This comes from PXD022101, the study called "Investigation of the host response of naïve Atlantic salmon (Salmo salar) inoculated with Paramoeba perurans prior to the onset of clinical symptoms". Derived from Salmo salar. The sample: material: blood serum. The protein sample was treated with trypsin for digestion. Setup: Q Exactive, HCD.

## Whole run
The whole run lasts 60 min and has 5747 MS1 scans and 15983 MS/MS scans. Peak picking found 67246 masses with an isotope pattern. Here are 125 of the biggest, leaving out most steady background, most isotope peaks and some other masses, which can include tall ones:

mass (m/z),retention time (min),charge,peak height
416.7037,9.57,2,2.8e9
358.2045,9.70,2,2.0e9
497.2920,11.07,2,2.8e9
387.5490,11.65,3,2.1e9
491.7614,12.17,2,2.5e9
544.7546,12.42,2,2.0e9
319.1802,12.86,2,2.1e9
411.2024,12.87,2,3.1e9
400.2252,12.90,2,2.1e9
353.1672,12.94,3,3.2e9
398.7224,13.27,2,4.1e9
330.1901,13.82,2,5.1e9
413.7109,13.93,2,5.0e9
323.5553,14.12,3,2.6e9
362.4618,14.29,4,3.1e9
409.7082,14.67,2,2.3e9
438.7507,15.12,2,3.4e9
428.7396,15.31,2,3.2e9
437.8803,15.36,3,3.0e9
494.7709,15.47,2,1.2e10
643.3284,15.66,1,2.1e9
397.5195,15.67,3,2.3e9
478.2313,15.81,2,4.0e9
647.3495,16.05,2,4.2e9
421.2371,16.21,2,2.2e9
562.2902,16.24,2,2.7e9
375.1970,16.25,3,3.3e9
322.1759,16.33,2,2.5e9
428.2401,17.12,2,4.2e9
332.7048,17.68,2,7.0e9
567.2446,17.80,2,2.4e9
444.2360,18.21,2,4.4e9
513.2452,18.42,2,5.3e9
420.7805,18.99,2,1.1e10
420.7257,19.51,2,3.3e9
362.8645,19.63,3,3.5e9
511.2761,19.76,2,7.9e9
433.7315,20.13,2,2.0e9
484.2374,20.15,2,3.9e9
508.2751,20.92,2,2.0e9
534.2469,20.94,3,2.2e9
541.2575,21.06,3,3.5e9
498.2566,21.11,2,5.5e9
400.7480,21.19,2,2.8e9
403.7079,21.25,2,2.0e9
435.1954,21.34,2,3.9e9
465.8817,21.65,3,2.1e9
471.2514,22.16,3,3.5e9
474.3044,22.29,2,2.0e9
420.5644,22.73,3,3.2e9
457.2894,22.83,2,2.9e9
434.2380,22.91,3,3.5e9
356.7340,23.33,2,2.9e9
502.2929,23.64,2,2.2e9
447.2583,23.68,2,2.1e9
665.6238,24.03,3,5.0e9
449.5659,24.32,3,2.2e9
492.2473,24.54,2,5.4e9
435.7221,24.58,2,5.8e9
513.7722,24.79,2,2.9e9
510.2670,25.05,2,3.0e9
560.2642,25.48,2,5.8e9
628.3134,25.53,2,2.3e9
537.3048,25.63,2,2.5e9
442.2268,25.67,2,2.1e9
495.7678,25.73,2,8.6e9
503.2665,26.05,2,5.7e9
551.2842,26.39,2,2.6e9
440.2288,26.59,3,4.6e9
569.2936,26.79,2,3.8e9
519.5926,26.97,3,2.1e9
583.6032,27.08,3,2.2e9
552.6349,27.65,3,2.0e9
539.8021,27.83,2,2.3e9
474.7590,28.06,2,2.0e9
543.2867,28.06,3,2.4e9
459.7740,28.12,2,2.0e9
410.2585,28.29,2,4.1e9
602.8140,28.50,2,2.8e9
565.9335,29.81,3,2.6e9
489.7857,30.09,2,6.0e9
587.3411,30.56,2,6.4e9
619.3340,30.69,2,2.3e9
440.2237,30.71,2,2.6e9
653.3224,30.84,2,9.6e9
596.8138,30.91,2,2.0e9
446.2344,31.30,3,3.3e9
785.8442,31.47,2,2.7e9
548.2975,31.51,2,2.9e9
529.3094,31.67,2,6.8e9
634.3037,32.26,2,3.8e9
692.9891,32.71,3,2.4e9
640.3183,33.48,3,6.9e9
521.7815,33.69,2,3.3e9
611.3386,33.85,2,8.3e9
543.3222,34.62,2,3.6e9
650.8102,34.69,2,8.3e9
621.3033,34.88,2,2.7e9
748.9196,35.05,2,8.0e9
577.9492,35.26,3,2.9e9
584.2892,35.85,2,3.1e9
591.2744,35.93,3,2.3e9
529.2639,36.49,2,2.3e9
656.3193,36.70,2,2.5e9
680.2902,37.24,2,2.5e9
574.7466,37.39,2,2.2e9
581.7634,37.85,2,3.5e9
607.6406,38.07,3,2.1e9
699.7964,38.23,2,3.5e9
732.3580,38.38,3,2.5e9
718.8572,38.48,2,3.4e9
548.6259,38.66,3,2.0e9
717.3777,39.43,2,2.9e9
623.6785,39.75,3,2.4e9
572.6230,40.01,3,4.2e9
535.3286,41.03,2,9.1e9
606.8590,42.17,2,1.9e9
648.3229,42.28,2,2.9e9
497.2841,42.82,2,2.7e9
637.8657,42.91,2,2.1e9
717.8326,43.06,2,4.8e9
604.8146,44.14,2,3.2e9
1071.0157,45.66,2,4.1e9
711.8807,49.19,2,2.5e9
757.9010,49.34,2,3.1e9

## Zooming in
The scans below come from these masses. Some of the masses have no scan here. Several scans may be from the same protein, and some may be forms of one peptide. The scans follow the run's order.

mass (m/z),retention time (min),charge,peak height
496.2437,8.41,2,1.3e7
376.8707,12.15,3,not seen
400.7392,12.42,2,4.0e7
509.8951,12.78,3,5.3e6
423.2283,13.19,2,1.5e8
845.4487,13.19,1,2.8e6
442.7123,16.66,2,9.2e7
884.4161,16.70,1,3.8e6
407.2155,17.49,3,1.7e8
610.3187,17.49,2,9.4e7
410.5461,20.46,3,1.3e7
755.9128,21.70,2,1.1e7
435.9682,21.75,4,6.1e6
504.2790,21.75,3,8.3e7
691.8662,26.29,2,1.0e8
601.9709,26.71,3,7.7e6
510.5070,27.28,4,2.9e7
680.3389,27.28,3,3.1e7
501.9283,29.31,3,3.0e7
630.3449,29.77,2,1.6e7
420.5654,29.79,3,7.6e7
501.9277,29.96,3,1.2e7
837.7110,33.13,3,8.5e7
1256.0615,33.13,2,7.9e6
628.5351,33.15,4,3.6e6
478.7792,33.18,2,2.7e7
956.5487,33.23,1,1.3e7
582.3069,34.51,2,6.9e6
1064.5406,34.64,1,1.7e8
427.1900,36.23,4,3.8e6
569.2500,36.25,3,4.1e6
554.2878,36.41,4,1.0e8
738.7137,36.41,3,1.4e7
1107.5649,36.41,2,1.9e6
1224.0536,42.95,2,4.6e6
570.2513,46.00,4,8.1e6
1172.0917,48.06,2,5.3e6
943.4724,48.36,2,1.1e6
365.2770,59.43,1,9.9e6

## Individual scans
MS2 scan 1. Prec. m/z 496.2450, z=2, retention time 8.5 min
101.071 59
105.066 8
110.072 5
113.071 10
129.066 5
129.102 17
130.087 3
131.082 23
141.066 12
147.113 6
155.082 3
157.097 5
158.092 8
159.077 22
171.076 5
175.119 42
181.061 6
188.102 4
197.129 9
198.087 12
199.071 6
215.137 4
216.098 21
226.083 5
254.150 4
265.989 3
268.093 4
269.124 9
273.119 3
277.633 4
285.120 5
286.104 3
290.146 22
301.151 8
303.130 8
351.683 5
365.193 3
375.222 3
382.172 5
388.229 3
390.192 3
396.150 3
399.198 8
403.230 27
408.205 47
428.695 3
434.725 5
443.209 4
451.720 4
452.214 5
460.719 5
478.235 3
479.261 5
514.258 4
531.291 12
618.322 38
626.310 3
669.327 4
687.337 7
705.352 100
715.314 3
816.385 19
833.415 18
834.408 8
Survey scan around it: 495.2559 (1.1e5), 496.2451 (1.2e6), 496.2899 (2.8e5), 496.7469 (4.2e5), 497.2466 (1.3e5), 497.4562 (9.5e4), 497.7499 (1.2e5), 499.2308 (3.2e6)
Fragment annotation:
m/z 101.071: imm(Q)
m/z 131.082: a2
m/z 141.066: b2-H2O
m/z 158.092: y1-NH3
m/z 159.077: b2
m/z 175.119: y1
m/z 188.102: internal-SQ-CO
m/z 198.087: internal-SQ-H2O
m/z 216.098: internal-SQ
m/z 269.124: b3-H2O
m/z 273.119: y2-NH3
m/z 285.120: internal-SQS-H2O
m/z 290.146: y2
m/z 301.151: y5-NH3²⁺
m/z 303.130: internal-SQS
m/z 403.230: y3
m/z 408.205: y7-H2O²⁺
m/z 451.720: y8-H2O²⁺
m/z 452.214: y8-NH3²⁺
m/z 514.258: y4-NH3
m/z 531.291: y4
m/z 618.322: y5
m/z 687.337: y6-H2O
m/z 705.352: y6
m/z 816.385: y7-NH3
m/z 833.415: y7
Best match: ASQSSQLDR (prob. 99%)
From: Uncharacterized protein isoform X1 (LOC106605344, A0A1S3RWS0)

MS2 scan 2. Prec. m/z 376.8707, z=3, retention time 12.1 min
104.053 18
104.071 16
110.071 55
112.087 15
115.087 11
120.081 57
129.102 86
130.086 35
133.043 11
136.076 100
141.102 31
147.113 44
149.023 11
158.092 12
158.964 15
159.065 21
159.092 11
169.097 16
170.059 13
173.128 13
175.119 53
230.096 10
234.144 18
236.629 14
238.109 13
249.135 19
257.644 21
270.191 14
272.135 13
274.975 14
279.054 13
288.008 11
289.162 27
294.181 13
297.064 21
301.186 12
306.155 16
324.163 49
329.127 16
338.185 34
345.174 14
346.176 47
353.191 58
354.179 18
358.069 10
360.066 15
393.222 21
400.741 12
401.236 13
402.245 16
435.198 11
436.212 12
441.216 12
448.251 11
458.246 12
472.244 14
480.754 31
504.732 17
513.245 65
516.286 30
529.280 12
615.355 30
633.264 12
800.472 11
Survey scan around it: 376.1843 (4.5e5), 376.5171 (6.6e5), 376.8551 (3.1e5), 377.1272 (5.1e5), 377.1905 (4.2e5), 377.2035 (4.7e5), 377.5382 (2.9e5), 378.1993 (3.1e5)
Fragment annotation:
m/z 112.087: imm(R-NH3)
m/z 133.043: imm(C(cam))
m/z 141.102: a2
m/z 158.092: y1-NH3
m/z 169.097: b2
m/z 175.119: y1
m/z 272.135: y2-NH3
m/z 289.162: y2
m/z 329.127: b3
m/z 353.191: y8³⁺
m/z 400.741: y6²⁺
m/z 402.245: y3
m/z 472.244: y7-NH3²⁺
m/z 480.754: y7²⁺
m/z 516.286: y4
m/z 529.280: y8²⁺
m/z 615.355: y5
m/z 800.472: y6
Best match: APC[+57.0215]K[+57.0215]VNINR (prob. 90%)
From: Beta-2-glycoprotein 1 (LOC106585643, A0A1S3PIP9)

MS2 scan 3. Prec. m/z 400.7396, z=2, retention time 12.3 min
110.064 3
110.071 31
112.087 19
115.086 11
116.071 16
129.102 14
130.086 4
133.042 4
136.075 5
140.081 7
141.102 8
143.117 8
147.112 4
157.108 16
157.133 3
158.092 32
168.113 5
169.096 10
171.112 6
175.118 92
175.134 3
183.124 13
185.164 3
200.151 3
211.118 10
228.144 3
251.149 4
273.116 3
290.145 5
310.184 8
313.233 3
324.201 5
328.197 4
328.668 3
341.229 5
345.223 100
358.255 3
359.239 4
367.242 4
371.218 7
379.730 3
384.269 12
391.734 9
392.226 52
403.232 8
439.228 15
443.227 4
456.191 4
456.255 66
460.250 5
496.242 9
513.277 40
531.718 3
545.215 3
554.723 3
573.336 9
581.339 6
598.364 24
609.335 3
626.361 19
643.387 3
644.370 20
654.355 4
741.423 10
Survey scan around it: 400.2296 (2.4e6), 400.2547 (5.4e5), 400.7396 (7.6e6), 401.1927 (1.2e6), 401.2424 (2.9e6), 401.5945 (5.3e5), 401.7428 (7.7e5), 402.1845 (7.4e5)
Fragment annotation:
m/z 112.087: imm(R-NH3)
m/z 143.117: internal-GI-CO
m/z 157.108: y1-H2O
m/z 158.092: y1-NH3
m/z 171.112: internal-GI
m/z 175.118: y1
m/z 200.151: a2
m/z 211.118: b2-NH3
m/z 228.144: b2
m/z 313.233: a3
m/z 324.201: b3-NH3
m/z 328.197: y3-NH3
m/z 341.229: b3
m/z 345.223: y3
m/z 391.734: p-H2O²⁺
m/z 392.226: p-NH3²⁺
m/z 439.228: b4-NH3
m/z 443.227: y4-NH3
m/z 456.255: b4
m/z 460.250: y4
m/z 513.277: b5
m/z 573.336: y5
m/z 598.364: a6
m/z 609.335: b6-NH3
m/z 626.361: b6
m/z 644.370: y6
Best match: RAIDGIR (prob. 99%)
From: Uncharacterized protein isoform X1 (LOC106605344, A0A1S3RWS0)

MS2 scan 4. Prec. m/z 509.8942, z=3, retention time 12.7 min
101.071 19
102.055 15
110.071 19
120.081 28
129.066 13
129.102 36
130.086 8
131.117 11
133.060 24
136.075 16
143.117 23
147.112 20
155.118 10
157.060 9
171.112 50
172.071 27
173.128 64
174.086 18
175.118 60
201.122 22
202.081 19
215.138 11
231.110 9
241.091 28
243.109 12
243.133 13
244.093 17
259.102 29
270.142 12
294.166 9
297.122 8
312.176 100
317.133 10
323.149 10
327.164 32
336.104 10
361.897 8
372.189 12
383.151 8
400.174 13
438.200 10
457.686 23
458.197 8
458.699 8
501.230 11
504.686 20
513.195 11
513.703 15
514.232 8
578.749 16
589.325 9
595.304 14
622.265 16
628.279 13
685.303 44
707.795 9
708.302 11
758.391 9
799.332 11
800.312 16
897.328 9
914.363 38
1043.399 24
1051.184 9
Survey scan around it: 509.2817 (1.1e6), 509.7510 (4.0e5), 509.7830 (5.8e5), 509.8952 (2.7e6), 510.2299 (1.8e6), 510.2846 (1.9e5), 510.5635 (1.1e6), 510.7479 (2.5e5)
Fragment annotation:
m/z 102.055: imm(E)
m/z 110.071: imm(H)
m/z 143.117: a2
m/z 171.112: b2
m/z 172.071: internal-GN
m/z 173.128: internal-SL-CO
m/z 174.086: internal-NS-CO
m/z 175.118: y1
m/z 201.122: internal-SL
m/z 202.081: internal-NS
m/z 215.138: internal-LE-CO
m/z 241.091: internal-GNS-H2O
m/z 243.133: internal-LE
m/z 244.093: internal-EN
m/z 259.102: internal-GNS
m/z 294.166: y2-H2O
m/z 312.176: y2
m/z 372.189: b4
m/z 457.686: y8²⁺
m/z 513.195: y9-H2O²⁺
m/z 514.232: y4
m/z 578.749: y10²⁺
m/z 622.265: y11²⁺
m/z 628.279: y5
m/z 685.303: y6
m/z 707.795: y13²⁺
m/z 708.302: y13²⁺+i
m/z 800.312: y7
m/z 897.328: y8-NH3
m/z 914.363: y8
m/z 1043.399: y9
Best match: IGNSLENDGNSN[+0.9840]HR (prob. 98%)
From: Uncharacterized protein isoform X1 (LOC106605344, A0A1S3RWS0)

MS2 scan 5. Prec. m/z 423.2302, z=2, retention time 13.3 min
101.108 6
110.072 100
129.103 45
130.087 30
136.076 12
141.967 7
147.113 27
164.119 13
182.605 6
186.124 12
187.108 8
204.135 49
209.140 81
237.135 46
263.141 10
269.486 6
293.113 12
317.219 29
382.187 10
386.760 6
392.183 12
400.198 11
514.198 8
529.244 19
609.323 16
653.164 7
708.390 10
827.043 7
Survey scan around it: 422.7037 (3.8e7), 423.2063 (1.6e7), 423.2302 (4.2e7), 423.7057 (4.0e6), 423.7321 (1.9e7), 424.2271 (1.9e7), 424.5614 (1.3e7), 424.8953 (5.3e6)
Fragment annotation:
m/z 101.108: imm(K)
m/z 110.072: imm(H)
m/z 129.103: y1-H2O
m/z 130.087: y1-NH3
m/z 136.076: imm(Y)
m/z 147.113: y1
m/z 186.124: y2-H2O
m/z 187.108: y2-NH3
m/z 204.135: y2
m/z 209.140: a2
m/z 237.135: b2
m/z 263.141: internal-VY
m/z 293.113: internal-YE
m/z 317.219: y3
m/z 382.187: b3-H2O
m/z 392.183: internal-VYE
m/z 400.198: b3
m/z 529.244: b4
m/z 609.323: y5
m/z 708.390: y6
Best match: HVYEIGK (prob. 99%)
From: a variant or close relative of Beta-2-glycoprotein 1 (LOC106585643, A0A1S3PIP9)

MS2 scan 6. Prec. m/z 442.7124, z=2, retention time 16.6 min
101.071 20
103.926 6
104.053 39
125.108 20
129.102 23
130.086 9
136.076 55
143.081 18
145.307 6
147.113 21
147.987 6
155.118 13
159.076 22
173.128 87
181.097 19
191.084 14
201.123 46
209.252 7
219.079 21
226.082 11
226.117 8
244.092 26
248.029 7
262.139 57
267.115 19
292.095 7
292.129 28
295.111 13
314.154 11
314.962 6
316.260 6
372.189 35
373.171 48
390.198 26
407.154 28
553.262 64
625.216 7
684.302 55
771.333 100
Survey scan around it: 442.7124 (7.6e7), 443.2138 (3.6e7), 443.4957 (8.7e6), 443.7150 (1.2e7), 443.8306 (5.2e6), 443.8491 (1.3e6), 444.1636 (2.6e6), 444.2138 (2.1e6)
Fragment annotation:
m/z 101.071: imm(Q)
m/z 104.053: imm(M)
m/z 129.102: y1-H2O
m/z 130.086: y1-NH3
m/z 136.076: imm(Y)
m/z 147.113: y1
m/z 173.128: a2
m/z 191.084: internal-SM-CO
m/z 201.123: b2
m/z 219.079: internal-SM
m/z 244.092: internal-QD
m/z 262.139: y2
m/z 267.115: internal-MY-CO
m/z 292.129: internal-YQ
m/z 295.111: internal-MY
m/z 314.154: b3-H2O
m/z 372.189: y3-H2O
m/z 373.171: y3-NH3
m/z 390.198: y3
m/z 407.154: internal-YQD
m/z 553.262: y4
m/z 684.302: y5
m/z 771.333: y6
Best match: LSMYQDK (prob. 99%)
From: Uncharacterized protein isoform X1 (LOC106605344, A0A1S3RWS0)

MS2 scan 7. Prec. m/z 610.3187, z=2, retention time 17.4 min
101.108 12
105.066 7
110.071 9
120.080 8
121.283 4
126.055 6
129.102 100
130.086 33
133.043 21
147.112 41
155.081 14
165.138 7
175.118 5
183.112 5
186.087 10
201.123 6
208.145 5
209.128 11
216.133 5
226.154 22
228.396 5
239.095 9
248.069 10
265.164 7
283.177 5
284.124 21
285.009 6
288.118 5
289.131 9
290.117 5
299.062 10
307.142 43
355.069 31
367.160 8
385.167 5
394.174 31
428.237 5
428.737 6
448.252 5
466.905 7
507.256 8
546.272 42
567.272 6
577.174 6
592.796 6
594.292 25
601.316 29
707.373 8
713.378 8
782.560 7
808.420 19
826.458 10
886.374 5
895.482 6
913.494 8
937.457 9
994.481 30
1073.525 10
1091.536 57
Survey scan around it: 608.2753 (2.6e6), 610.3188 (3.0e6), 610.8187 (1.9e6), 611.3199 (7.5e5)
Fragment annotation:
m/z 101.108: imm(K)
m/z 129.102: y1-H2O
m/z 130.086: y1-NH3
m/z 133.043: imm(C(cam))
m/z 147.112: y1
m/z 186.087: b3
m/z 289.131: y2-H2O
m/z 290.117: y2-NH3
m/z 307.142: y2
m/z 394.174: y3
m/z 507.256: y4
m/z 594.292: y5
m/z 601.316: p-H2O²⁺
m/z 713.378: b8
m/z 826.458: b9
m/z 895.482: b10-H2O
m/z 913.494: b10
m/z 1073.525: b11
Best match: AGGRGARSISC[+57.0215]K (prob. 99%)
From: Inhibitory synaptic factor 2A-like (LOC106607400, A0A1S3S645)

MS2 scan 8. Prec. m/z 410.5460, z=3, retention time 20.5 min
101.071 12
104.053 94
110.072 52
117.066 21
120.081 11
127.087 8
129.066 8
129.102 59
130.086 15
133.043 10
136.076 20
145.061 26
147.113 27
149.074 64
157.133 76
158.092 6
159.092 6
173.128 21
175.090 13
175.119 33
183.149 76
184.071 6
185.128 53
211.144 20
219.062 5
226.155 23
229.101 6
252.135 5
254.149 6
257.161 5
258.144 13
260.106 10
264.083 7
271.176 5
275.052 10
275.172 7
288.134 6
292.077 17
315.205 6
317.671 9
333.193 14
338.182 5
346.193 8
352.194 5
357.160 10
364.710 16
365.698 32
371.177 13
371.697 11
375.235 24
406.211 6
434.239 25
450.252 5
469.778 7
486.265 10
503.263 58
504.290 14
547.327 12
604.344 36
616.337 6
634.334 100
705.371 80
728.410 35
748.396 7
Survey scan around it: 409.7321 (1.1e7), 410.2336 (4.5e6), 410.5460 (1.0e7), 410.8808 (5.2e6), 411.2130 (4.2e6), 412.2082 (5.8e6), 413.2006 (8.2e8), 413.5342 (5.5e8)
Fragment annotation:
m/z 101.071: imm(Q)
m/z 104.053: imm(M)
m/z 129.102: y1-H2O
m/z 130.086: y1-NH3
m/z 133.043: imm(C(cam))
m/z 147.113: y1
m/z 252.135: y4²⁺
m/z 257.161: y2-H2O
m/z 258.144: y2-NH3
m/z 264.083: a2
m/z 275.172: y2
m/z 292.077: b2
m/z 357.160: internal-PMQ
m/z 364.710: y6²⁺
m/z 371.177: internal-C[+57.0215]PL
m/z 406.211: y3
m/z 469.778: y8²⁺
m/z 503.263: y4
m/z 728.410: y6
Best match: MC[+57.0215]PLPKPMQK (prob. 99%)
From: Beta-2-glycoprotein 1 (LOC106585643, A0A1S3PIP9)

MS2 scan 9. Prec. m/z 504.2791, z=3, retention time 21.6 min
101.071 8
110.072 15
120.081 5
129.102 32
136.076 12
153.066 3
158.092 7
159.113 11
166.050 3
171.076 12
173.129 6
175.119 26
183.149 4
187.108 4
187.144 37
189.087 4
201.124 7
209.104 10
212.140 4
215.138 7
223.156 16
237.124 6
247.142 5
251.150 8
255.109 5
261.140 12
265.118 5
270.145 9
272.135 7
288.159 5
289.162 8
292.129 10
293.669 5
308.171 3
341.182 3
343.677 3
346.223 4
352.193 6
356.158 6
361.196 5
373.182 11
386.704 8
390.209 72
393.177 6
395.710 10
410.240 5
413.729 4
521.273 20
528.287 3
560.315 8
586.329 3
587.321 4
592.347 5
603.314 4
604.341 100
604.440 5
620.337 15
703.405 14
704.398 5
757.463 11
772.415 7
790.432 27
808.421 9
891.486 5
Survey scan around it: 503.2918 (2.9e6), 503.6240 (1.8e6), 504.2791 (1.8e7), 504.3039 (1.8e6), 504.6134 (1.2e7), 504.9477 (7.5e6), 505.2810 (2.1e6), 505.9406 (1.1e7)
Fragment annotation:
m/z 101.071: imm(Q)
m/z 136.076: imm(Y)
m/z 158.092: y1-NH3
m/z 159.113: internal-SV-CO
m/z 171.076: internal-TS-H2O
m/z 173.129: internal-VT-CO
m/z 175.119: y1
m/z 187.108: internal-SV
m/z 187.144: internal-TI-CO
m/z 189.087: internal-TS
m/z 201.124: internal-VT
m/z 212.140: b2-H2O
m/z 215.138: internal-TI
m/z 237.124: internal-TY-CO
m/z 261.140: b4²⁺
m/z 265.118: internal-TY
m/z 272.135: y2-NH3
m/z 289.162: y2
m/z 292.129: internal-YQ
m/z 293.669: y5-H2O²⁺
m/z 352.193: b6-H2O²⁺
m/z 361.196: b6²⁺
m/z 373.182: y3-NH3
m/z 390.209: y3
m/z 393.177: internal-TYQ
m/z 395.710: b7-H2O²⁺
m/z 521.273: b4
m/z 586.329: y5-H2O
m/z 587.321: y5-NH3
m/z 592.347: a5
m/z 603.314: b5-NH3
m/z 604.341: y5
m/z 620.337: b5
m/z 703.405: y6
m/z 790.432: y7
m/z 808.421: b7
m/z 891.486: y8
Best match: KTYQVTSVTITNR (prob. 99%)
From: Uncharacterized protein isoform X1 (LOC106605344, A0A1S3RWS0)

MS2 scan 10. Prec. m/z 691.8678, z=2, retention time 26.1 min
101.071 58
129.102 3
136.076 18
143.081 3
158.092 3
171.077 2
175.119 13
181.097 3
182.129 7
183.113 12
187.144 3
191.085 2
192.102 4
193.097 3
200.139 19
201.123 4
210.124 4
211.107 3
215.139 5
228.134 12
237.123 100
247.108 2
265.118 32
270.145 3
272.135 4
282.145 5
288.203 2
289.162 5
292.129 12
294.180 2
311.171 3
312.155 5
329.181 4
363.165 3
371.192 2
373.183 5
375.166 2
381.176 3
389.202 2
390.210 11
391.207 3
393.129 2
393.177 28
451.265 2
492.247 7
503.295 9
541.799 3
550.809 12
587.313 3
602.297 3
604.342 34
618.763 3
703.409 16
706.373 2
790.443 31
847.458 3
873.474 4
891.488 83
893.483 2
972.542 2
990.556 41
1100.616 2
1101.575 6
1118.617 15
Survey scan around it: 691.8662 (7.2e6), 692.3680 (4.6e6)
Relative to scan 9, the neutral mass is about 128.09 Da lighter. Recurring here: that scan's y1, y2, y3, y5, y6, y7 and y8. Shifted by that mass: that scan's b4 to 393.177 (b3 here), b5 to 492.247 (b4 here).
Fragment annotation:
m/z 101.071: imm(Q)
m/z 136.076: imm(Y)
m/z 158.092: y1-NH3
m/z 175.119: y1
m/z 183.113: internal-VT-H2O
m/z 187.144: internal-TI-CO
m/z 200.139: internal-QV-CO
m/z 201.123: internal-VT
m/z 215.139: internal-TI
m/z 228.134: internal-QV
m/z 237.123: a2
m/z 247.108: b2-H2O
m/z 265.118: b2
m/z 272.135: y2-NH3
m/z 289.162: y2
m/z 292.129: internal-YQ
m/z 311.171: internal-QVT-H2O
m/z 329.181: internal-QVT
m/z 373.183: y3-NH3
m/z 375.166: b3-H2O
m/z 389.202: internal-TSVT
m/z 390.210: y3
m/z 393.177: b3
m/z 492.247: b4
m/z 503.295: y4
m/z 550.809: y10-H2O²⁺
m/z 587.313: y5-NH3
m/z 604.342: y5
m/z 703.409: y6
m/z 790.443: y7
m/z 873.474: y8-H2O
m/z 891.488: y8
m/z 972.542: y9-H2O
m/z 990.556: y9
m/z 1100.616: y10-H2O
m/z 1118.617: y10
Best match: TYQVTSVTITNR (prob. 99%)
From: Uncharacterized protein isoform X1 (LOC106605344, A0A1S3RWS0)

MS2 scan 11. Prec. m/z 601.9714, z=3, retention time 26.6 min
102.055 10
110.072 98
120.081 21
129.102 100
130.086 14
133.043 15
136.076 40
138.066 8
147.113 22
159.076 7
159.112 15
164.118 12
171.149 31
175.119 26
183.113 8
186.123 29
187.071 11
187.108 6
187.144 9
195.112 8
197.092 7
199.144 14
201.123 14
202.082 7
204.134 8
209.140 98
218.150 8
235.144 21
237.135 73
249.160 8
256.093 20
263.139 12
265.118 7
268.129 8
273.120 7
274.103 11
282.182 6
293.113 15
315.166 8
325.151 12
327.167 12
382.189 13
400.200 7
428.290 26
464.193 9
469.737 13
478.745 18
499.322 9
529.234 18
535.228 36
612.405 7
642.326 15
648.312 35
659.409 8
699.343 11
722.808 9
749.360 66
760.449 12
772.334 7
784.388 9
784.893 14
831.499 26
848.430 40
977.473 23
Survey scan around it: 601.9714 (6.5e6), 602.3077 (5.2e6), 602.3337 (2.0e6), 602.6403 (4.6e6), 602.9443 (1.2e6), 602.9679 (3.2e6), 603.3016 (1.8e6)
Compared with scan 5, this peptide measures about 958.45 Da heavier. Recurring here: scan 5's b2, b3 and b4.
Fragment annotation:
m/z 102.055: imm(E)
m/z 110.072: imm(H)
m/z 133.043: imm(C(cam))
m/z 136.076: imm(Y)
m/z 175.119: y1
m/z 183.113: internal-VT-H2O
m/z 186.123: internal-GK
m/z 201.123: internal-VT
m/z 209.140: a2
m/z 235.144: internal-VY-CO
m/z 237.135: b2
m/z 263.139: internal-VY
m/z 265.118: internal-YE-CO
m/z 293.113: internal-YE
m/z 315.166: internal-GKE
m/z 382.189: b3-H2O
m/z 400.200: b3
m/z 464.193: y3
m/z 469.737: b8-H2O²⁺
m/z 478.745: b8²⁺
m/z 529.234: b4
m/z 535.228: y4
m/z 642.326: b5
m/z 648.312: y5
m/z 699.343: b6
m/z 749.360: y6
m/z 784.388: y13²⁺
m/z 784.893: y13²⁺+i
m/z 848.430: y7
m/z 977.473: y8
Best match: HVYEIGKEVTLAC[+57.0215]ER (prob. 99%)
From: a variant or close relative of Beta-2-glycoprotein 1 (LOC106585643, A0A1S3PIP9)

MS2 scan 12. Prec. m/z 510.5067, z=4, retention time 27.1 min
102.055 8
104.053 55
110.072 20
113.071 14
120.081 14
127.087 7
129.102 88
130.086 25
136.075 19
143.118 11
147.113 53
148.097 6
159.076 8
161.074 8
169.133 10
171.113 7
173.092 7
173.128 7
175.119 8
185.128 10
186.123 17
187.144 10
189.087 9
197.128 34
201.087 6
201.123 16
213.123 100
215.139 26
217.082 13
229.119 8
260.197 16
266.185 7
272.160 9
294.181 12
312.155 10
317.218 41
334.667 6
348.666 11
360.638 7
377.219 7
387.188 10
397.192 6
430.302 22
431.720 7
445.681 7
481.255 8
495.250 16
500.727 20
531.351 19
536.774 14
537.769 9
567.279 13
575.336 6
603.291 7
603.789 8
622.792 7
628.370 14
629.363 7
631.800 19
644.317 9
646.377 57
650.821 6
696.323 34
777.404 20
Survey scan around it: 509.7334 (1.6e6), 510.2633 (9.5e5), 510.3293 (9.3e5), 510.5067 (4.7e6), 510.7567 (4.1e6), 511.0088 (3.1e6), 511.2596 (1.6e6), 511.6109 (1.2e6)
Fragment annotation:
m/z 104.053: imm(M)
m/z 110.072: imm(H)
m/z 113.071: b2-H2O²⁺
m/z 129.102: y1-H2O
m/z 130.086: y1-NH3
m/z 143.118: internal-LG-CO
m/z 147.113: y1
m/z 169.133: internal-PV-CO
m/z 171.113: internal-LG
m/z 173.128: internal-VT-CO
m/z 187.144: internal-TL-CO
m/z 189.087: internal-TD-CO
m/z 197.128: internal-PV
m/z 201.123: internal-VT
m/z 215.139: internal-TL
m/z 217.082: internal-TD
m/z 260.197: y2
m/z 272.160: internal-TLG
m/z 294.181: internal-PPV
m/z 317.218: y3
m/z 348.666: b6²⁺
m/z 387.188: internal-DTLG
m/z 397.192: b7²⁺
m/z 430.302: y4
m/z 495.250: b9²⁺
m/z 531.351: y5
m/z 536.774: b10-H2O²⁺
m/z 567.279: internal-PPVTDG
m/z 603.291: b11²⁺
m/z 603.789: b11²⁺+i
m/z 622.792: b12-H2O²⁺
m/z 628.370: y6-H2O
m/z 631.800: b12²⁺
m/z 646.377: y6
m/z 696.323: b6
Best match: KNVC[+57.0215]GHPPVTDGMDTLGLK (prob. 99%)
From: a variant or close relative of Beta-2-glycoprotein 1 (LOC106585643, A0A1S3PIP9)

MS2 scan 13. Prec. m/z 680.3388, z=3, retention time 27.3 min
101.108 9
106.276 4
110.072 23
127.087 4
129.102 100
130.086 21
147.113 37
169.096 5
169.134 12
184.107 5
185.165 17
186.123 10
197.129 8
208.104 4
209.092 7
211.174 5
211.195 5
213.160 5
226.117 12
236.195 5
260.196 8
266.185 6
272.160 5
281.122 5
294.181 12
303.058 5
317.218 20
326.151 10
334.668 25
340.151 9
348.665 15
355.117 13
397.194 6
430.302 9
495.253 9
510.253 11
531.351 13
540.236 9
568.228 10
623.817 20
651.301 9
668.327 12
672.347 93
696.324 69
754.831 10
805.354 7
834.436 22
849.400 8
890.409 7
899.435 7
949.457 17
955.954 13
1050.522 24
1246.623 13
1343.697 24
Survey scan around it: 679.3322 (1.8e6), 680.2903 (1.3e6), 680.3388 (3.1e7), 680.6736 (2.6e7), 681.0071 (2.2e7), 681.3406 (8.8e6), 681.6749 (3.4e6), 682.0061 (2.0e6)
Same neutral mass as scan 12, at another charge and at about the same time. Shared peaks include scan 12's b6²⁺, b7²⁺, b9²⁺, y1, y2, y3, y4 and y5.
Fragment annotation:
m/z 101.108: a1
m/z 110.072: imm(H)
m/z 129.102: y1-H2O
m/z 130.086: y1-NH3
m/z 147.113: y1
m/z 169.134: internal-PV-CO
m/z 197.129: internal-PV
m/z 226.117: b2-NH3
m/z 260.196: y2
m/z 272.160: internal-TLG
m/z 294.181: internal-PPV
m/z 317.218: y3
m/z 340.151: b6-NH3²⁺
m/z 348.665: b6²⁺
m/z 355.117: internal-C[+57.0215]GH
m/z 397.194: b7²⁺
m/z 430.302: y4
m/z 495.253: b9²⁺
m/z 510.253: internal-PPVTD
m/z 531.351: y5
m/z 623.817: y12²⁺
m/z 668.327: a6
m/z 672.347: y13²⁺
m/z 696.324: b6
m/z 754.831: b14²⁺
m/z 805.354: b15²⁺
m/z 834.436: y8
m/z 849.400: y16²⁺
m/z 890.409: b17²⁺
m/z 949.457: y9
m/z 955.954: y18²⁺
m/z 1050.522: y10
m/z 1246.623: y12
m/z 1343.697: y13
Best match: KNVC[+57.0215]GHPPVTDGMDTLGLK (prob. 99%)
From: a variant or close relative of Beta-2-glycoprotein 1 (LOC106585643, A0A1S3PIP9)

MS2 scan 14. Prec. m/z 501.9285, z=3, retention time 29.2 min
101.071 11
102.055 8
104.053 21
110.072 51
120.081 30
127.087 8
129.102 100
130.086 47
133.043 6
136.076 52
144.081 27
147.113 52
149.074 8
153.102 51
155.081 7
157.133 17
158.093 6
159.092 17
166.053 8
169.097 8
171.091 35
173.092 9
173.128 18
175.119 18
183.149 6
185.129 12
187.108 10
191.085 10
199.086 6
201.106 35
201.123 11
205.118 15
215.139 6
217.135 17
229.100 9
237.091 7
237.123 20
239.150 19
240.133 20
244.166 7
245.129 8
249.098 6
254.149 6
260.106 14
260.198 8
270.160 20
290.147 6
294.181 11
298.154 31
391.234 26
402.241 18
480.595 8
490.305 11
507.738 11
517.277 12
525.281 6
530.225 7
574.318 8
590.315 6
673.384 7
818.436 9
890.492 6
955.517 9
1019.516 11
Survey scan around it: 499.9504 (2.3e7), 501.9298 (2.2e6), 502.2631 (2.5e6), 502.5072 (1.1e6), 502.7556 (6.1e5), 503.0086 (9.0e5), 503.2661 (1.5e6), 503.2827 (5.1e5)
Fragment annotation:
m/z 101.071: imm(Q)
m/z 104.053: imm(M)
m/z 120.081: imm(F)
m/z 129.102: y1-H2O
m/z 130.086: y1-NH3
m/z 147.113: y1
m/z 201.106: a2
m/z 229.100: b2
m/z 294.181: y2
m/z 391.234: y3
m/z 480.595: p-CH4SO³⁺
m/z 490.305: y4
m/z 507.738: b9²⁺
m/z 530.225: internal-PGM[+15.9949]ID
m/z 574.318: y10²⁺
m/z 1019.516: y9
Best match: PMQKPGM[+15.9949]IDVPFK (prob. 60%); PMQKP[+15.9949]GMIDVPFK (prob. 35%)
Localization is not certain.
From: Beta-2-glycoprotein 1 (LOC106585643, A0A1S3PIP9)

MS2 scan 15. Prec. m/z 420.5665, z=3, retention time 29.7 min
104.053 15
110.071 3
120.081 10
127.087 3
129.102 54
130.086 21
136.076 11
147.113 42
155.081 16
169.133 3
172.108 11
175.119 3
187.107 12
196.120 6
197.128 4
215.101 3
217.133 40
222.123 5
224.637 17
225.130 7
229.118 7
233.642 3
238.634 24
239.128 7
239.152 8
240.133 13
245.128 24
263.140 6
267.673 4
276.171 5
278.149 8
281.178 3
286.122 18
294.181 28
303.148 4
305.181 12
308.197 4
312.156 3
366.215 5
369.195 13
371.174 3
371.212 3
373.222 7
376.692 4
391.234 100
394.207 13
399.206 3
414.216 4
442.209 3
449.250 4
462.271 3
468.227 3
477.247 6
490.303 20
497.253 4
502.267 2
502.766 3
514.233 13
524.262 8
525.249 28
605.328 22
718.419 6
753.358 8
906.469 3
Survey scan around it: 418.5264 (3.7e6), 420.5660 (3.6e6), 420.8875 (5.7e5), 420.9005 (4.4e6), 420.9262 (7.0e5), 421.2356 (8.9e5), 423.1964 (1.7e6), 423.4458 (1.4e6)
Fragment annotation:
m/z 104.053: imm(M)
m/z 120.081: b2-H2O²⁺
m/z 127.087: internal-PG-CO
m/z 129.102: y1-H2O
m/z 130.086: y1-NH3
m/z 147.113: y1
m/z 155.081: internal-PG
m/z 169.133: internal-VP-CO
m/z 187.107: internal-DV-CO
m/z 196.120: y3²⁺
m/z 197.128: internal-VP
m/z 215.101: internal-DV
m/z 217.133: internal-PF-CO
m/z 229.118: internal-ID
m/z 239.152: b2-H2O
m/z 240.133: b2-NH3
m/z 245.128: internal-PF
m/z 276.171: y2-H2O
m/z 286.122: internal-PGM
m/z 294.181: y2
m/z 312.156: internal-DVP
m/z 373.222: y3-H2O
m/z 376.692: b7-H2O²⁺
m/z 391.234: y3
m/z 394.207: b4-NH3
m/z 399.206: internal-PGMI
m/z 414.216: internal-KPGM
m/z 490.303: y4
m/z 502.267: y9²⁺
m/z 502.766: y9²⁺+i
m/z 514.233: internal-PGMID
m/z 524.262: b5-H2O
m/z 525.249: b5-NH3
m/z 605.328: y5
m/z 718.419: y6
m/z 753.358: b7-NH3
m/z 906.469: y8
Best match: QKPGMIDVPFK (prob. 99%)
From: Beta-2-glycoprotein 1 (LOC106585643, A0A1S3PIP9)

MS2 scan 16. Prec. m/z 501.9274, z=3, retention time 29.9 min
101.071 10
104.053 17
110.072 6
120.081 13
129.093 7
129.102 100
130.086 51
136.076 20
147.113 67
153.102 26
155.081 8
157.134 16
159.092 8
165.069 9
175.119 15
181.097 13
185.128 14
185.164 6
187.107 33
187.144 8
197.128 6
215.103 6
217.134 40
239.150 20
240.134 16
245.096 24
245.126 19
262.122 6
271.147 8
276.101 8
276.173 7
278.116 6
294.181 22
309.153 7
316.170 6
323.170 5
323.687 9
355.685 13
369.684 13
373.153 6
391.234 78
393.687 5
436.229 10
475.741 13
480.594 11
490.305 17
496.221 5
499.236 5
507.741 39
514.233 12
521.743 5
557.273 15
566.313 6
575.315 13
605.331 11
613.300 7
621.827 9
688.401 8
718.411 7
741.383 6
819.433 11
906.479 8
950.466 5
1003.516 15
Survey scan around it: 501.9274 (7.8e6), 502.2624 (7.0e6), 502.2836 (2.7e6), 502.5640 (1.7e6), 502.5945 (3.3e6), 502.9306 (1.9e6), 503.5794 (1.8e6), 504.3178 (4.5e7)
Compared with scan 15, this peptide measures about 244.08 Da heavier. Recurring here: that scan's y1, y2, y3, y4, y5, y6 and y8.
Fragment annotation:
m/z 101.071: imm(Q)
m/z 104.053: imm(M)
m/z 120.081: imm(F)
m/z 129.102: y1-H2O
m/z 130.086: y1-NH3
m/z 147.113: y1
m/z 155.081: internal-PG
m/z 181.097: b2-CH4SO
m/z 187.107: internal-DV-CO
m/z 197.128: internal-VP
m/z 215.103: internal-DV
m/z 217.134: internal-PF-CO
m/z 245.096: b2
m/z 245.126: internal-PF
m/z 276.101: internal-M[+15.9949]Q
m/z 276.173: y2-H2O
m/z 294.181: y2
m/z 309.153: b3-CH4SO
m/z 373.153: b3
m/z 391.234: y3
m/z 393.687: b7²⁺
m/z 480.594: p-CH4SO³⁺
m/z 490.305: y4
m/z 499.236: b9-NH3²⁺
m/z 507.741: b9²⁺
m/z 514.233: internal-PGMID
m/z 557.273: b10²⁺
m/z 566.313: y10²⁺
m/z 605.331: y5
m/z 613.300: internal-PGMIDV
m/z 621.827: y11-NH3²⁺
m/z 718.411: y6
m/z 906.479: y8
m/z 1003.516: y9
Best match: PM[+15.9949]QKPGMIDVPFK (prob. 85%); P[+15.9949]MQKPGMIDVPFK (prob. 10%)
Localization is not certain.
From: Beta-2-glycoprotein 1 (LOC106585643, A0A1S3PIP9)

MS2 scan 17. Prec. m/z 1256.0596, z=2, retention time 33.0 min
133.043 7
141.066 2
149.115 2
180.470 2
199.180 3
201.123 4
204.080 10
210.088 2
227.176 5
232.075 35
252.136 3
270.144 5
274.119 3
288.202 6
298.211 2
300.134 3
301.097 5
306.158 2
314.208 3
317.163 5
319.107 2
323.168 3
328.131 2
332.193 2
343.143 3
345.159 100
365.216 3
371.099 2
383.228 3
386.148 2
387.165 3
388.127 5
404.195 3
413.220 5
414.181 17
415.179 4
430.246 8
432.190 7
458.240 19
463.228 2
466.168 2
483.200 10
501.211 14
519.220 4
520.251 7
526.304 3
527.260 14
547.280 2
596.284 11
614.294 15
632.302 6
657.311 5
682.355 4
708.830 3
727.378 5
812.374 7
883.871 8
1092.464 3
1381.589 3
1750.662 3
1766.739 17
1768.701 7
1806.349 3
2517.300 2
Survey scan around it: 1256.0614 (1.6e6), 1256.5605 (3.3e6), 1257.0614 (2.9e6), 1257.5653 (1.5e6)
Fragment annotation:
m/z 133.043: a1
m/z 199.180: internal-LI-CO
m/z 201.123: internal-IS
m/z 204.080: a2
m/z 227.176: internal-LI
m/z 232.075: b2
m/z 298.211: internal-ALI
m/z 314.208: internal-LIS
m/z 317.163: a3
m/z 332.193: y3
m/z 345.159: b3
m/z 386.148: internal-PAGC[+57.0215]
m/z 430.246: a4
m/z 458.240: b4
m/z 463.228: y4
m/z 520.251: y5
m/z 527.260: b5-H2O
m/z 614.294: b6-H2O
m/z 632.302: b6
m/z 657.311: y6
m/z 727.378: b7-H2O
m/z 883.871: y16²⁺
m/z 1092.464: y9
m/z 1381.589: y12
m/z 1766.739: y16
Best match: C[+57.0215]ALISSIPAGC[+57.0215]STTFQC[+57.0215]HGMQGK (prob. 99%)
From: Uncharacterized protein isoform X1 (LOC106605344, A0A1S3RWS0)

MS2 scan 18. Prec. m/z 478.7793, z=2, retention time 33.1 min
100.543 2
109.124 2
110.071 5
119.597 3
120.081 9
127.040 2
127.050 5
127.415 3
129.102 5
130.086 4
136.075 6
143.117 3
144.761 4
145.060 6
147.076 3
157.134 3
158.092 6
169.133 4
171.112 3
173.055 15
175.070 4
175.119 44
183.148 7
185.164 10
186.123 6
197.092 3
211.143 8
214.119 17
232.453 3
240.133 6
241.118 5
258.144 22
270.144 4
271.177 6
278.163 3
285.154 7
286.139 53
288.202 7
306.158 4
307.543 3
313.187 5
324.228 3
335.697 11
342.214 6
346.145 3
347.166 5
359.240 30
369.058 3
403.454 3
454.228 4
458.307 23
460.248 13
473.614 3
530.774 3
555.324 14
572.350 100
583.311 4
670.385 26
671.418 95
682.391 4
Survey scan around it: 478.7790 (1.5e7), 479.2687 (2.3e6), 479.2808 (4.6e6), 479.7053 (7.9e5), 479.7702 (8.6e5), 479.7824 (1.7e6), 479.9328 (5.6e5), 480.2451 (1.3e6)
Fragment annotation:
m/z 143.117: internal-GL-CO
m/z 145.060: a2
m/z 158.092: y1-NH3
m/z 171.112: internal-GL
m/z 173.055: b2
m/z 175.119: y1
m/z 186.123: internal-VN-CO
m/z 214.119: internal-VN
m/z 258.144: a3
m/z 271.177: y2-NH3
m/z 278.163: y5-NH3²⁺
m/z 285.154: internal-NVA
m/z 286.139: b3
m/z 288.202: y2
m/z 313.187: internal-VNV
m/z 342.214: y3-NH3
m/z 359.240: y3
m/z 458.307: y4
m/z 555.324: y5-NH3
m/z 572.350: y5
m/z 671.418: y6
Best match: DGLVNVALR (prob. 99%)
From: Uncharacterized protein isoform X1 (LOC106605344, A0A1S3RWS0)

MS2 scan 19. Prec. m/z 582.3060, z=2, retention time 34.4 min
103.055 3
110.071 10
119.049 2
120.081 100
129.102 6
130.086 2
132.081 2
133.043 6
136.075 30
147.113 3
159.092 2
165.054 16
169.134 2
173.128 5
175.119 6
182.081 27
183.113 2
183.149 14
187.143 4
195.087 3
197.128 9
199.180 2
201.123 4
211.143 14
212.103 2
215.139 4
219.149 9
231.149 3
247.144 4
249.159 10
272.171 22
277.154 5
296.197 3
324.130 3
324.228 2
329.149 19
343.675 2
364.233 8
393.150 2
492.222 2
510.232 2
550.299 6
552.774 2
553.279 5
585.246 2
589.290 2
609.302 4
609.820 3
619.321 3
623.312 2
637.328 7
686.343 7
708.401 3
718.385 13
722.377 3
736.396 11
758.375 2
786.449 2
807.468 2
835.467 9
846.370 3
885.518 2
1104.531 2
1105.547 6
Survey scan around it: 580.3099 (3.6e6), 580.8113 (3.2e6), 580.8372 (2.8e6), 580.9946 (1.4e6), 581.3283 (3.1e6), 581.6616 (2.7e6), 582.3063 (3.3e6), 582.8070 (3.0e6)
Fragment annotation:
m/z 110.071: imm(H)
m/z 120.081: imm(F)
m/z 136.075: imm(Y)
m/z 182.081: y1
m/z 195.087: internal-HG
m/z 199.180: a2
m/z 219.149: internal-VF-CO
m/z 247.144: internal-VF
m/z 324.130: internal-HGE
m/z 329.149: y2
m/z 364.233: b3
m/z 550.299: b5
m/z 619.321: b6-H2O
m/z 637.328: b6
m/z 708.401: a7
m/z 718.385: b7-H2O
m/z 736.396: b7
m/z 807.468: a8
m/z 835.467: b8
Best match: ILHGESVVFY (prob. 99%)
From: a variant or close relative of Beta-2-glycoprotein 1 (LOC106585643, A0A1S3PIP9)

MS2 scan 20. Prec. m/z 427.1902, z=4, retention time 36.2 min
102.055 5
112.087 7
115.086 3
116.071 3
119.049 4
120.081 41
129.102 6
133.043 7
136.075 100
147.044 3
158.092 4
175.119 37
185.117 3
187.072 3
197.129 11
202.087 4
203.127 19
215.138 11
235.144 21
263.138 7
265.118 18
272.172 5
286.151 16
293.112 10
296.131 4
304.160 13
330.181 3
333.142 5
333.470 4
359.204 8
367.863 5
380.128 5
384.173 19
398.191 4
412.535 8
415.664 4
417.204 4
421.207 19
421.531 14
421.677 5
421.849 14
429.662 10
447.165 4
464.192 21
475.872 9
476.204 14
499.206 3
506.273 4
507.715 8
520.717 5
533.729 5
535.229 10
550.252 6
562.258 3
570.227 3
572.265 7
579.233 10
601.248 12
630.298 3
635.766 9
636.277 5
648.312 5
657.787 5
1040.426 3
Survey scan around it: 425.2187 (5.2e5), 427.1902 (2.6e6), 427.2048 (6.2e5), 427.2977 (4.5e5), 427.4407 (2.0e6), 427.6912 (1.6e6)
Fragment annotation:
m/z 102.055: imm(E)
m/z 112.087: imm(R-NH3)
m/z 133.043: imm(C(cam))
m/z 136.075: imm(Y)
m/z 158.092: y1-NH3
m/z 175.119: y1
m/z 235.144: a2
m/z 263.138: b2
m/z 286.151: y2-H2O
m/z 304.160: y2
m/z 447.165: y3-NH3
m/z 464.192: y3
m/z 535.229: y4
m/z 601.248: y10²⁺
m/z 630.298: y5-H2O
m/z 648.312: y5
m/z 657.787: y11²⁺
m/z 1040.426: b9-H2O
Best match: VYEIGEEVTLAC[+57.0215]ER and a calcium ion in place of two protons (+37.947 Da), position not fixed by the fragments (prob. 90%)
From: Beta-2-glycoprotein 1 (LOC106585643, A0A1S3PIP9)

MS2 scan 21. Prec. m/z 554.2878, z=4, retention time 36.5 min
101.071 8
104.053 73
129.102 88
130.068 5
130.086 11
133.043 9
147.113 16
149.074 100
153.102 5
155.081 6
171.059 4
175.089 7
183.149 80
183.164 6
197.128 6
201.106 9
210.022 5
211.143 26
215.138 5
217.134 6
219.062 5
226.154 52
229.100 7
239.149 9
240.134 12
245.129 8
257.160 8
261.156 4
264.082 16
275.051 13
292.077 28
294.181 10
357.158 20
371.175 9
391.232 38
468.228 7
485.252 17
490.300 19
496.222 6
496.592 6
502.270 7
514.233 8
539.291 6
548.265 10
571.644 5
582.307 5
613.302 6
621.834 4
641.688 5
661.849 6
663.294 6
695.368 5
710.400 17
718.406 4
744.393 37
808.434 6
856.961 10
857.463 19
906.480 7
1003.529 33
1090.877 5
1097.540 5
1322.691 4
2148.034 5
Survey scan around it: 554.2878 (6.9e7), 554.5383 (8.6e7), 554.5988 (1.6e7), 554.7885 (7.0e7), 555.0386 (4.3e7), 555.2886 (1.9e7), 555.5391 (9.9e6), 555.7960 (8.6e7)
Compared with scan 15, this peptide measures about 954.44 Da heavier. Recurring here: scan 15's y1, y2, y3, y4, y6, y8 and y9²⁺.
Fragment annotation:
m/z 101.071: imm(Q)
m/z 104.053: imm(M)
m/z 129.102: y1-H2O
m/z 130.086: y1-NH3
m/z 133.043: imm(C(cam))
m/z 147.113: y1
m/z 264.082: a2
m/z 292.077: b2
m/z 294.181: y2
m/z 357.158: internal-PMQ
m/z 371.175: internal-C[+57.0215]PL
m/z 391.232: y3
m/z 468.228: internal-C[+57.0215]PLP
m/z 485.252: internal-KPMQ
m/z 490.300: y4
m/z 496.592: y13³⁺
m/z 502.270: y9²⁺
m/z 514.233: internal-PGMID
m/z 539.291: y14³⁺
m/z 571.644: y15³⁺
m/z 582.307: internal-PKPMQ
m/z 613.302: internal-PGMIDV
m/z 621.834: y11-NH3²⁺
m/z 641.688: y17³⁺
m/z 710.400: internal-PKPMQK
m/z 718.406: y6
m/z 744.393: y13²⁺
m/z 808.434: y14²⁺
m/z 856.961: y15²⁺
m/z 857.463: y15²⁺+i
m/z 906.480: y8
m/z 1003.529: y9
Best match: MC[+57.0215]PLPKPMQKPGMIDVPFK (prob. 99%)
From: Beta-2-glycoprotein 1 (LOC106585643, A0A1S3PIP9)

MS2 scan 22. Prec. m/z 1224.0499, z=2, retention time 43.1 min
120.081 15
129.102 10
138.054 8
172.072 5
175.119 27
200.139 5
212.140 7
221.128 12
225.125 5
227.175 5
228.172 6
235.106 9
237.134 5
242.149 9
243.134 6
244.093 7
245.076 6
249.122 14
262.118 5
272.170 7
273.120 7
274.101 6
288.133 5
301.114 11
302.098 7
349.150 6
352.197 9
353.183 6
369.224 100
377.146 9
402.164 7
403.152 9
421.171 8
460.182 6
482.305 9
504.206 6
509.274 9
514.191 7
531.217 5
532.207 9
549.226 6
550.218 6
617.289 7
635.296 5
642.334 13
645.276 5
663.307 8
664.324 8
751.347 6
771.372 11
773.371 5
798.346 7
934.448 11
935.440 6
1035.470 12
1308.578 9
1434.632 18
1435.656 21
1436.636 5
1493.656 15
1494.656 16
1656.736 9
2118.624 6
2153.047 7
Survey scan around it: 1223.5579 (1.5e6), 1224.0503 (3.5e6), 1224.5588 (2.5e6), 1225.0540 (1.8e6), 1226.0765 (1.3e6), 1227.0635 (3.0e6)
Fragment annotation:
m/z 120.081: imm(F)
m/z 175.119: y1
m/z 221.128: a2
m/z 225.125: internal-EI-H2O
m/z 242.149: internal-IQ
m/z 243.134: internal-EI
m/z 245.076: internal-DE
m/z 249.122: b2
m/z 272.170: y2
m/z 273.120: internal-GQS
m/z 274.101: internal-TGD
m/z 288.133: b3-H2O
m/z 302.098: internal-GDE
m/z 349.150: internal-QYG
m/z 352.197: y3-NH3
m/z 369.224: y3
m/z 421.171: b4
m/z 482.305: y4
m/z 532.207: b5-H2O
m/z 550.218: b5
m/z 635.296: a6
m/z 642.334: y5
m/z 645.276: b6-H2O
m/z 663.307: b6
m/z 771.372: y6
m/z 934.448: y7
m/z 1436.636: y11
m/z 1493.656: y12
m/z 1494.656: y12+i
m/z 1656.736: y13
Best match: FTGDEIQYGQSWTYEC[+57.0215]LPPR (prob. 99%)
From: Beta-2-glycoprotein 1 (LOC106585643, A0A1S3PIP9) (or a close relative)

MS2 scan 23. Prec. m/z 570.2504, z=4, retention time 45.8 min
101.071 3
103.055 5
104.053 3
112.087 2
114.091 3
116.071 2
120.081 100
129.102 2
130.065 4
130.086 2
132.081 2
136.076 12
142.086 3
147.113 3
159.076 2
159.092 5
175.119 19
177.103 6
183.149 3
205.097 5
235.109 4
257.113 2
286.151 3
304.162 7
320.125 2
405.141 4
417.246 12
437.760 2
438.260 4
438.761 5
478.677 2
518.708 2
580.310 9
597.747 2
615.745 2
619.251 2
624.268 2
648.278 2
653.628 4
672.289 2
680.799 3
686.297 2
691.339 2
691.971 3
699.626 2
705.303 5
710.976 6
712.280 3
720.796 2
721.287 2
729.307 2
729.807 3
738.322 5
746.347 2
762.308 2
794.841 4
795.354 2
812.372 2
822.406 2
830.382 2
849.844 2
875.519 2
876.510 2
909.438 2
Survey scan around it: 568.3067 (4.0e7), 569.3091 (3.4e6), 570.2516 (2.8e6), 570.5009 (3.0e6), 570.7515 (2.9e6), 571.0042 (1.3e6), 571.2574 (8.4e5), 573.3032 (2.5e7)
Fragment annotation: no assignments
Best match: no reliable match

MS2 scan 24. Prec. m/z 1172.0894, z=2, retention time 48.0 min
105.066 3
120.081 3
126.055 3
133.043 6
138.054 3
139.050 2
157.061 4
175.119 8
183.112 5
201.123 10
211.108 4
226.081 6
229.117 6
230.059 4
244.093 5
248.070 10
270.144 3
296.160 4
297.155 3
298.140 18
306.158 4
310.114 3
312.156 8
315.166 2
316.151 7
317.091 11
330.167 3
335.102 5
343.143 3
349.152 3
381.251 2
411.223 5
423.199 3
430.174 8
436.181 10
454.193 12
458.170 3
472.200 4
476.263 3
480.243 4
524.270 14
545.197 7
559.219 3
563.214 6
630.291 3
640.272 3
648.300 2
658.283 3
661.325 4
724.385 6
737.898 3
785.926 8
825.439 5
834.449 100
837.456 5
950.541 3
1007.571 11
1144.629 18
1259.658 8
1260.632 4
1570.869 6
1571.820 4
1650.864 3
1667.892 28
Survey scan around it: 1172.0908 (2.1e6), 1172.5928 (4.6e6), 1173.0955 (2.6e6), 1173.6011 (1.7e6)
Fragment annotation:
m/z 120.081: imm(F)
m/z 133.043: imm(C(cam))
m/z 175.119: y1
m/z 201.123: a2
m/z 211.108: b2-H2O
m/z 229.117: b2
m/z 230.059: internal-SC[+57.0215]-H2O
m/z 248.070: internal-SC[+57.0215]
m/z 296.160: internal-PPT
m/z 298.140: b3-H2O
m/z 306.158: y2
m/z 310.114: internal-DHG
m/z 312.156: internal-TID-H2O
m/z 316.151: b3
m/z 317.091: internal-SC[+57.0215]S-H2O
m/z 330.167: internal-TID
m/z 335.102: internal-SC[+57.0215]S
m/z 423.199: internal-IDHG
m/z 458.170: b4-H2O
m/z 476.263: y4
m/z 524.270: internal-PPTID
m/z 545.197: b5-H2O
m/z 563.214: b5
m/z 658.283: b6-H2O
m/z 661.325: internal-PPTIDH
m/z 724.385: y6
m/z 785.926: y14²⁺
m/z 825.439: y15-H2O²⁺
m/z 834.449: y15²⁺
m/z 837.456: y7
m/z 950.541: y8
m/z 1007.571: y9
m/z 1144.629: y10
m/z 1259.658: y11
m/z 1650.864: y15-NH3
m/z 1667.892: y15
Best match: EVSC[+57.0215]SIPPTIDHGIITFAVMR (prob. 99%)
From: Beta-2-glycoprotein 1 (LOC106585643, A0A1S3PIP9)

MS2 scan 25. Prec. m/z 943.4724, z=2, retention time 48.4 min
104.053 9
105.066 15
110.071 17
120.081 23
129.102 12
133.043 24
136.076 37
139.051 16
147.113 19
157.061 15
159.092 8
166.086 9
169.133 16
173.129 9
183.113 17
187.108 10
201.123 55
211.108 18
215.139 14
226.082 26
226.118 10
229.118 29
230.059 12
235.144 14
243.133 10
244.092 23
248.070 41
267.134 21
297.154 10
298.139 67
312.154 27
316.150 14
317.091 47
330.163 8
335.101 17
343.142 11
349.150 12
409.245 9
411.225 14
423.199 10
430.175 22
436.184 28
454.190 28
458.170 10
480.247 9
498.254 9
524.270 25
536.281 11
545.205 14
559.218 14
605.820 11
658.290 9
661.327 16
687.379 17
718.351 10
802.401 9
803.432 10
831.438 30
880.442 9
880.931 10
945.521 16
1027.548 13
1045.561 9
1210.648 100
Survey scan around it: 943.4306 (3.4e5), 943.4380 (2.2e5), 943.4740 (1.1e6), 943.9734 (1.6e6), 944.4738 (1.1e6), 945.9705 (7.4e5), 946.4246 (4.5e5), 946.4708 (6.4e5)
Against scan 24, this peptide measures about 457.23 Da lighter. The peaks in common include scan 24's b2 and b3. Moved by the same mass, divided by the ion's charge: that scan's y10 to 687.379 (y6 here), y15 to 1210.648 (y11 here), y15²⁺ to 605.820 (y11²⁺ here).
Fragment annotation:
m/z 110.071: imm(H)
m/z 120.081: imm(F)
m/z 133.043: imm(C(cam))
m/z 166.086: y1
m/z 201.123: a2
m/z 211.108: b2-H2O
m/z 229.118: b2
m/z 267.134: y2
m/z 298.139: b3-H2O
m/z 312.154: internal-TID-H2O
m/z 316.150: b3
m/z 317.091: internal-SC[+57.0215]S-H2O
m/z 330.163: internal-TID
m/z 335.101: internal-SC[+57.0215]S
m/z 409.245: internal-IPPT
m/z 423.199: internal-IDHG
m/z 458.170: b4-H2O
m/z 524.270: internal-PPTID
m/z 545.205: b5-H2O
m/z 605.820: y11²⁺
m/z 658.290: b6-H2O
m/z 661.327: internal-PPTIDH
m/z 687.379: y6
m/z 802.401: y7
m/z 1210.648: y11
Best match: EVSC[+57.0215]SIPPTIDHGIITF (prob. 90%)
From: Beta-2-glycoprotein 1 (LOC106585643, A0A1S3PIP9)

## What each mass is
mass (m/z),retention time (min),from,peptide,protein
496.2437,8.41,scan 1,ASQSSQLDR,Uncharacterized protein isoform X1 (A0A1S3RWS0)
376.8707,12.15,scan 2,APC[+57.0215]K[+57.0215]VNINR,Beta-2-glycoprotein 1 (A0A1S3PIP9)
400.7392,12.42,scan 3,RAIDGIR,Uncharacterized protein isoform X1 (A0A1S3RWS0)
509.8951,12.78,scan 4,IGNSLENDGNSN[+0.9840]HR,Uncharacterized protein isoform X1 (A0A1S3RWS0)
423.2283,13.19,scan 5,HVYEIGK,a variant or close relative of Beta-2-glycoprotein 1 (A0A1S3PIP9)
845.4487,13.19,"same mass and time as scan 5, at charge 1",HVYEIGK,a variant or close relative of Beta-2-glycoprotein 1 (A0A1S3PIP9)
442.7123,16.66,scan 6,LSMYQDK,Uncharacterized protein isoform X1 (A0A1S3RWS0)
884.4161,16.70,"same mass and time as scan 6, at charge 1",LSMYQDK,Uncharacterized protein isoform X1 (A0A1S3RWS0)
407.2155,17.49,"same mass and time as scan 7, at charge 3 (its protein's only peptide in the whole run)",AGGRGARSISC[+57.0215]K,Inhibitory synaptic factor 2A-like (A0A1S3S645) (rests on one peptide)
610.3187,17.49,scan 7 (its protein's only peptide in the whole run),AGGRGARSISC[+57.0215]K,Inhibitory synaptic factor 2A-like (A0A1S3S645) (rests on one peptide)
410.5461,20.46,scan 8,MC[+57.0215]PLPKPMQK,Beta-2-glycoprotein 1 (A0A1S3PIP9)
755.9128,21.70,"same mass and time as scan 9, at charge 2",KTYQVTSVTITNR,Uncharacterized protein isoform X1 (A0A1S3RWS0)
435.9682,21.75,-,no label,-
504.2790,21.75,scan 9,KTYQVTSVTITNR,Uncharacterized protein isoform X1 (A0A1S3RWS0)
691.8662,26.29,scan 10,TYQVTSVTITNR,Uncharacterized protein isoform X1 (A0A1S3RWS0)
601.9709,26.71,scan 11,HVYEIGKEVTLAC[+57.0215]ER,a variant or close relative of Beta-2-glycoprotein 1 (A0A1S3PIP9)
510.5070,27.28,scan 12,KNVC[+57.0215]GHPPVTDGMDTLGLK,a variant or close relative of Beta-2-glycoprotein 1 (A0A1S3PIP9)
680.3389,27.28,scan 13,KNVC[+57.0215]GHPPVTDGMDTLGLK,a variant or close relative of Beta-2-glycoprotein 1 (A0A1S3PIP9)
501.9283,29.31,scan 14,PMQKPGM[+15.9949]IDVPFK (site uncertain),Beta-2-glycoprotein 1 (A0A1S3PIP9)
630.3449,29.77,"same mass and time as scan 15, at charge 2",QKPGMIDVPFK,Beta-2-glycoprotein 1 (A0A1S3PIP9)
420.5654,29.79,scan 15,QKPGMIDVPFK,Beta-2-glycoprotein 1 (A0A1S3PIP9)
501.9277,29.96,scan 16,PM[+15.9949]QKPGMIDVPFK (site uncertain),Beta-2-glycoprotein 1 (A0A1S3PIP9)
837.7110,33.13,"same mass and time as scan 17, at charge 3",C[+57.0215]ALISSIPAGC[+57.0215]STTFQC[+57.0215]HGMQGK,Uncharacterized protein isoform X1 (A0A1S3RWS0)
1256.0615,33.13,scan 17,C[+57.0215]ALISSIPAGC[+57.0215]STTFQC[+57.0215]HGMQGK,Uncharacterized protein isoform X1 (A0A1S3RWS0)
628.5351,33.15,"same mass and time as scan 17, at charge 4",C[+57.0215]ALISSIPAGC[+57.0215]STTFQC[+57.0215]HGMQGK,Uncharacterized protein isoform X1 (A0A1S3RWS0)
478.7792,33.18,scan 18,DGLVNVALR,Uncharacterized protein isoform X1 (A0A1S3RWS0)
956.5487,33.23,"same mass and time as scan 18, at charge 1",DGLVNVALR,Uncharacterized protein isoform X1 (A0A1S3RWS0)
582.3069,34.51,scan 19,ILHGESVVFY,a variant or close relative of Beta-2-glycoprotein 1 (A0A1S3PIP9)
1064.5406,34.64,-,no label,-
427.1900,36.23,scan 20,VYEIGEEVTLAC[+57.0215]ER + a calcium ion in place of two protons (+37.947 Da) (site open),Beta-2-glycoprotein 1 (A0A1S3PIP9)
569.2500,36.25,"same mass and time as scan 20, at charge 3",VYEIGEEVTLAC[+57.0215]ER with a calcium ion in place of two protons (+37.947 Da) (unlocalised),Beta-2-glycoprotein 1 (A0A1S3PIP9)
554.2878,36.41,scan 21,MC[+57.0215]PLPKPMQKPGMIDVPFK,Beta-2-glycoprotein 1 (A0A1S3PIP9)
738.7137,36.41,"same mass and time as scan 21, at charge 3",MC[+57.0215]PLPKPMQKPGMIDVPFK,Beta-2-glycoprotein 1 (A0A1S3PIP9)
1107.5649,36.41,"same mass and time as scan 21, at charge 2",MC[+57.0215]PLPKPMQKPGMIDVPFK,Beta-2-glycoprotein 1 (A0A1S3PIP9)
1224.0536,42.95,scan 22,FTGDEIQYGQSWTYEC[+57.0215]LPPR,Beta-2-glycoprotein 1 (A0A1S3PIP9) (or a close relative)
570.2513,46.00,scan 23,no label,-
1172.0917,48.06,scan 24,EVSC[+57.0215]SIPPTIDHGIITFAVMR,Beta-2-glycoprotein 1 (A0A1S3PIP9)
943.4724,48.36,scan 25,EVSC[+57.0215]SIPPTIDHGIITF,Beta-2-glycoprotein 1 (A0A1S3PIP9)
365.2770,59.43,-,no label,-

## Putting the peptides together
- Scans 1, 3, 4, 6, 9, 10, 17 and 18: 8 peptides of Uncharacterized protein isoform X1 (LOC106605344, A0A1S3RWS0). These scans cover residues 21-29, 45-51, 77-89, 103-139, 214-220 and 367-375 of its 530 residues.
- Scans 2, 5, 8, 11, 12, 13, 14, 15, 16, 19, 20, 21, 22, 24 and 25: 13 peptides of Beta-2-glycoprotein 1 (LOC106585643, A0A1S3PIP9) or of its close relatives.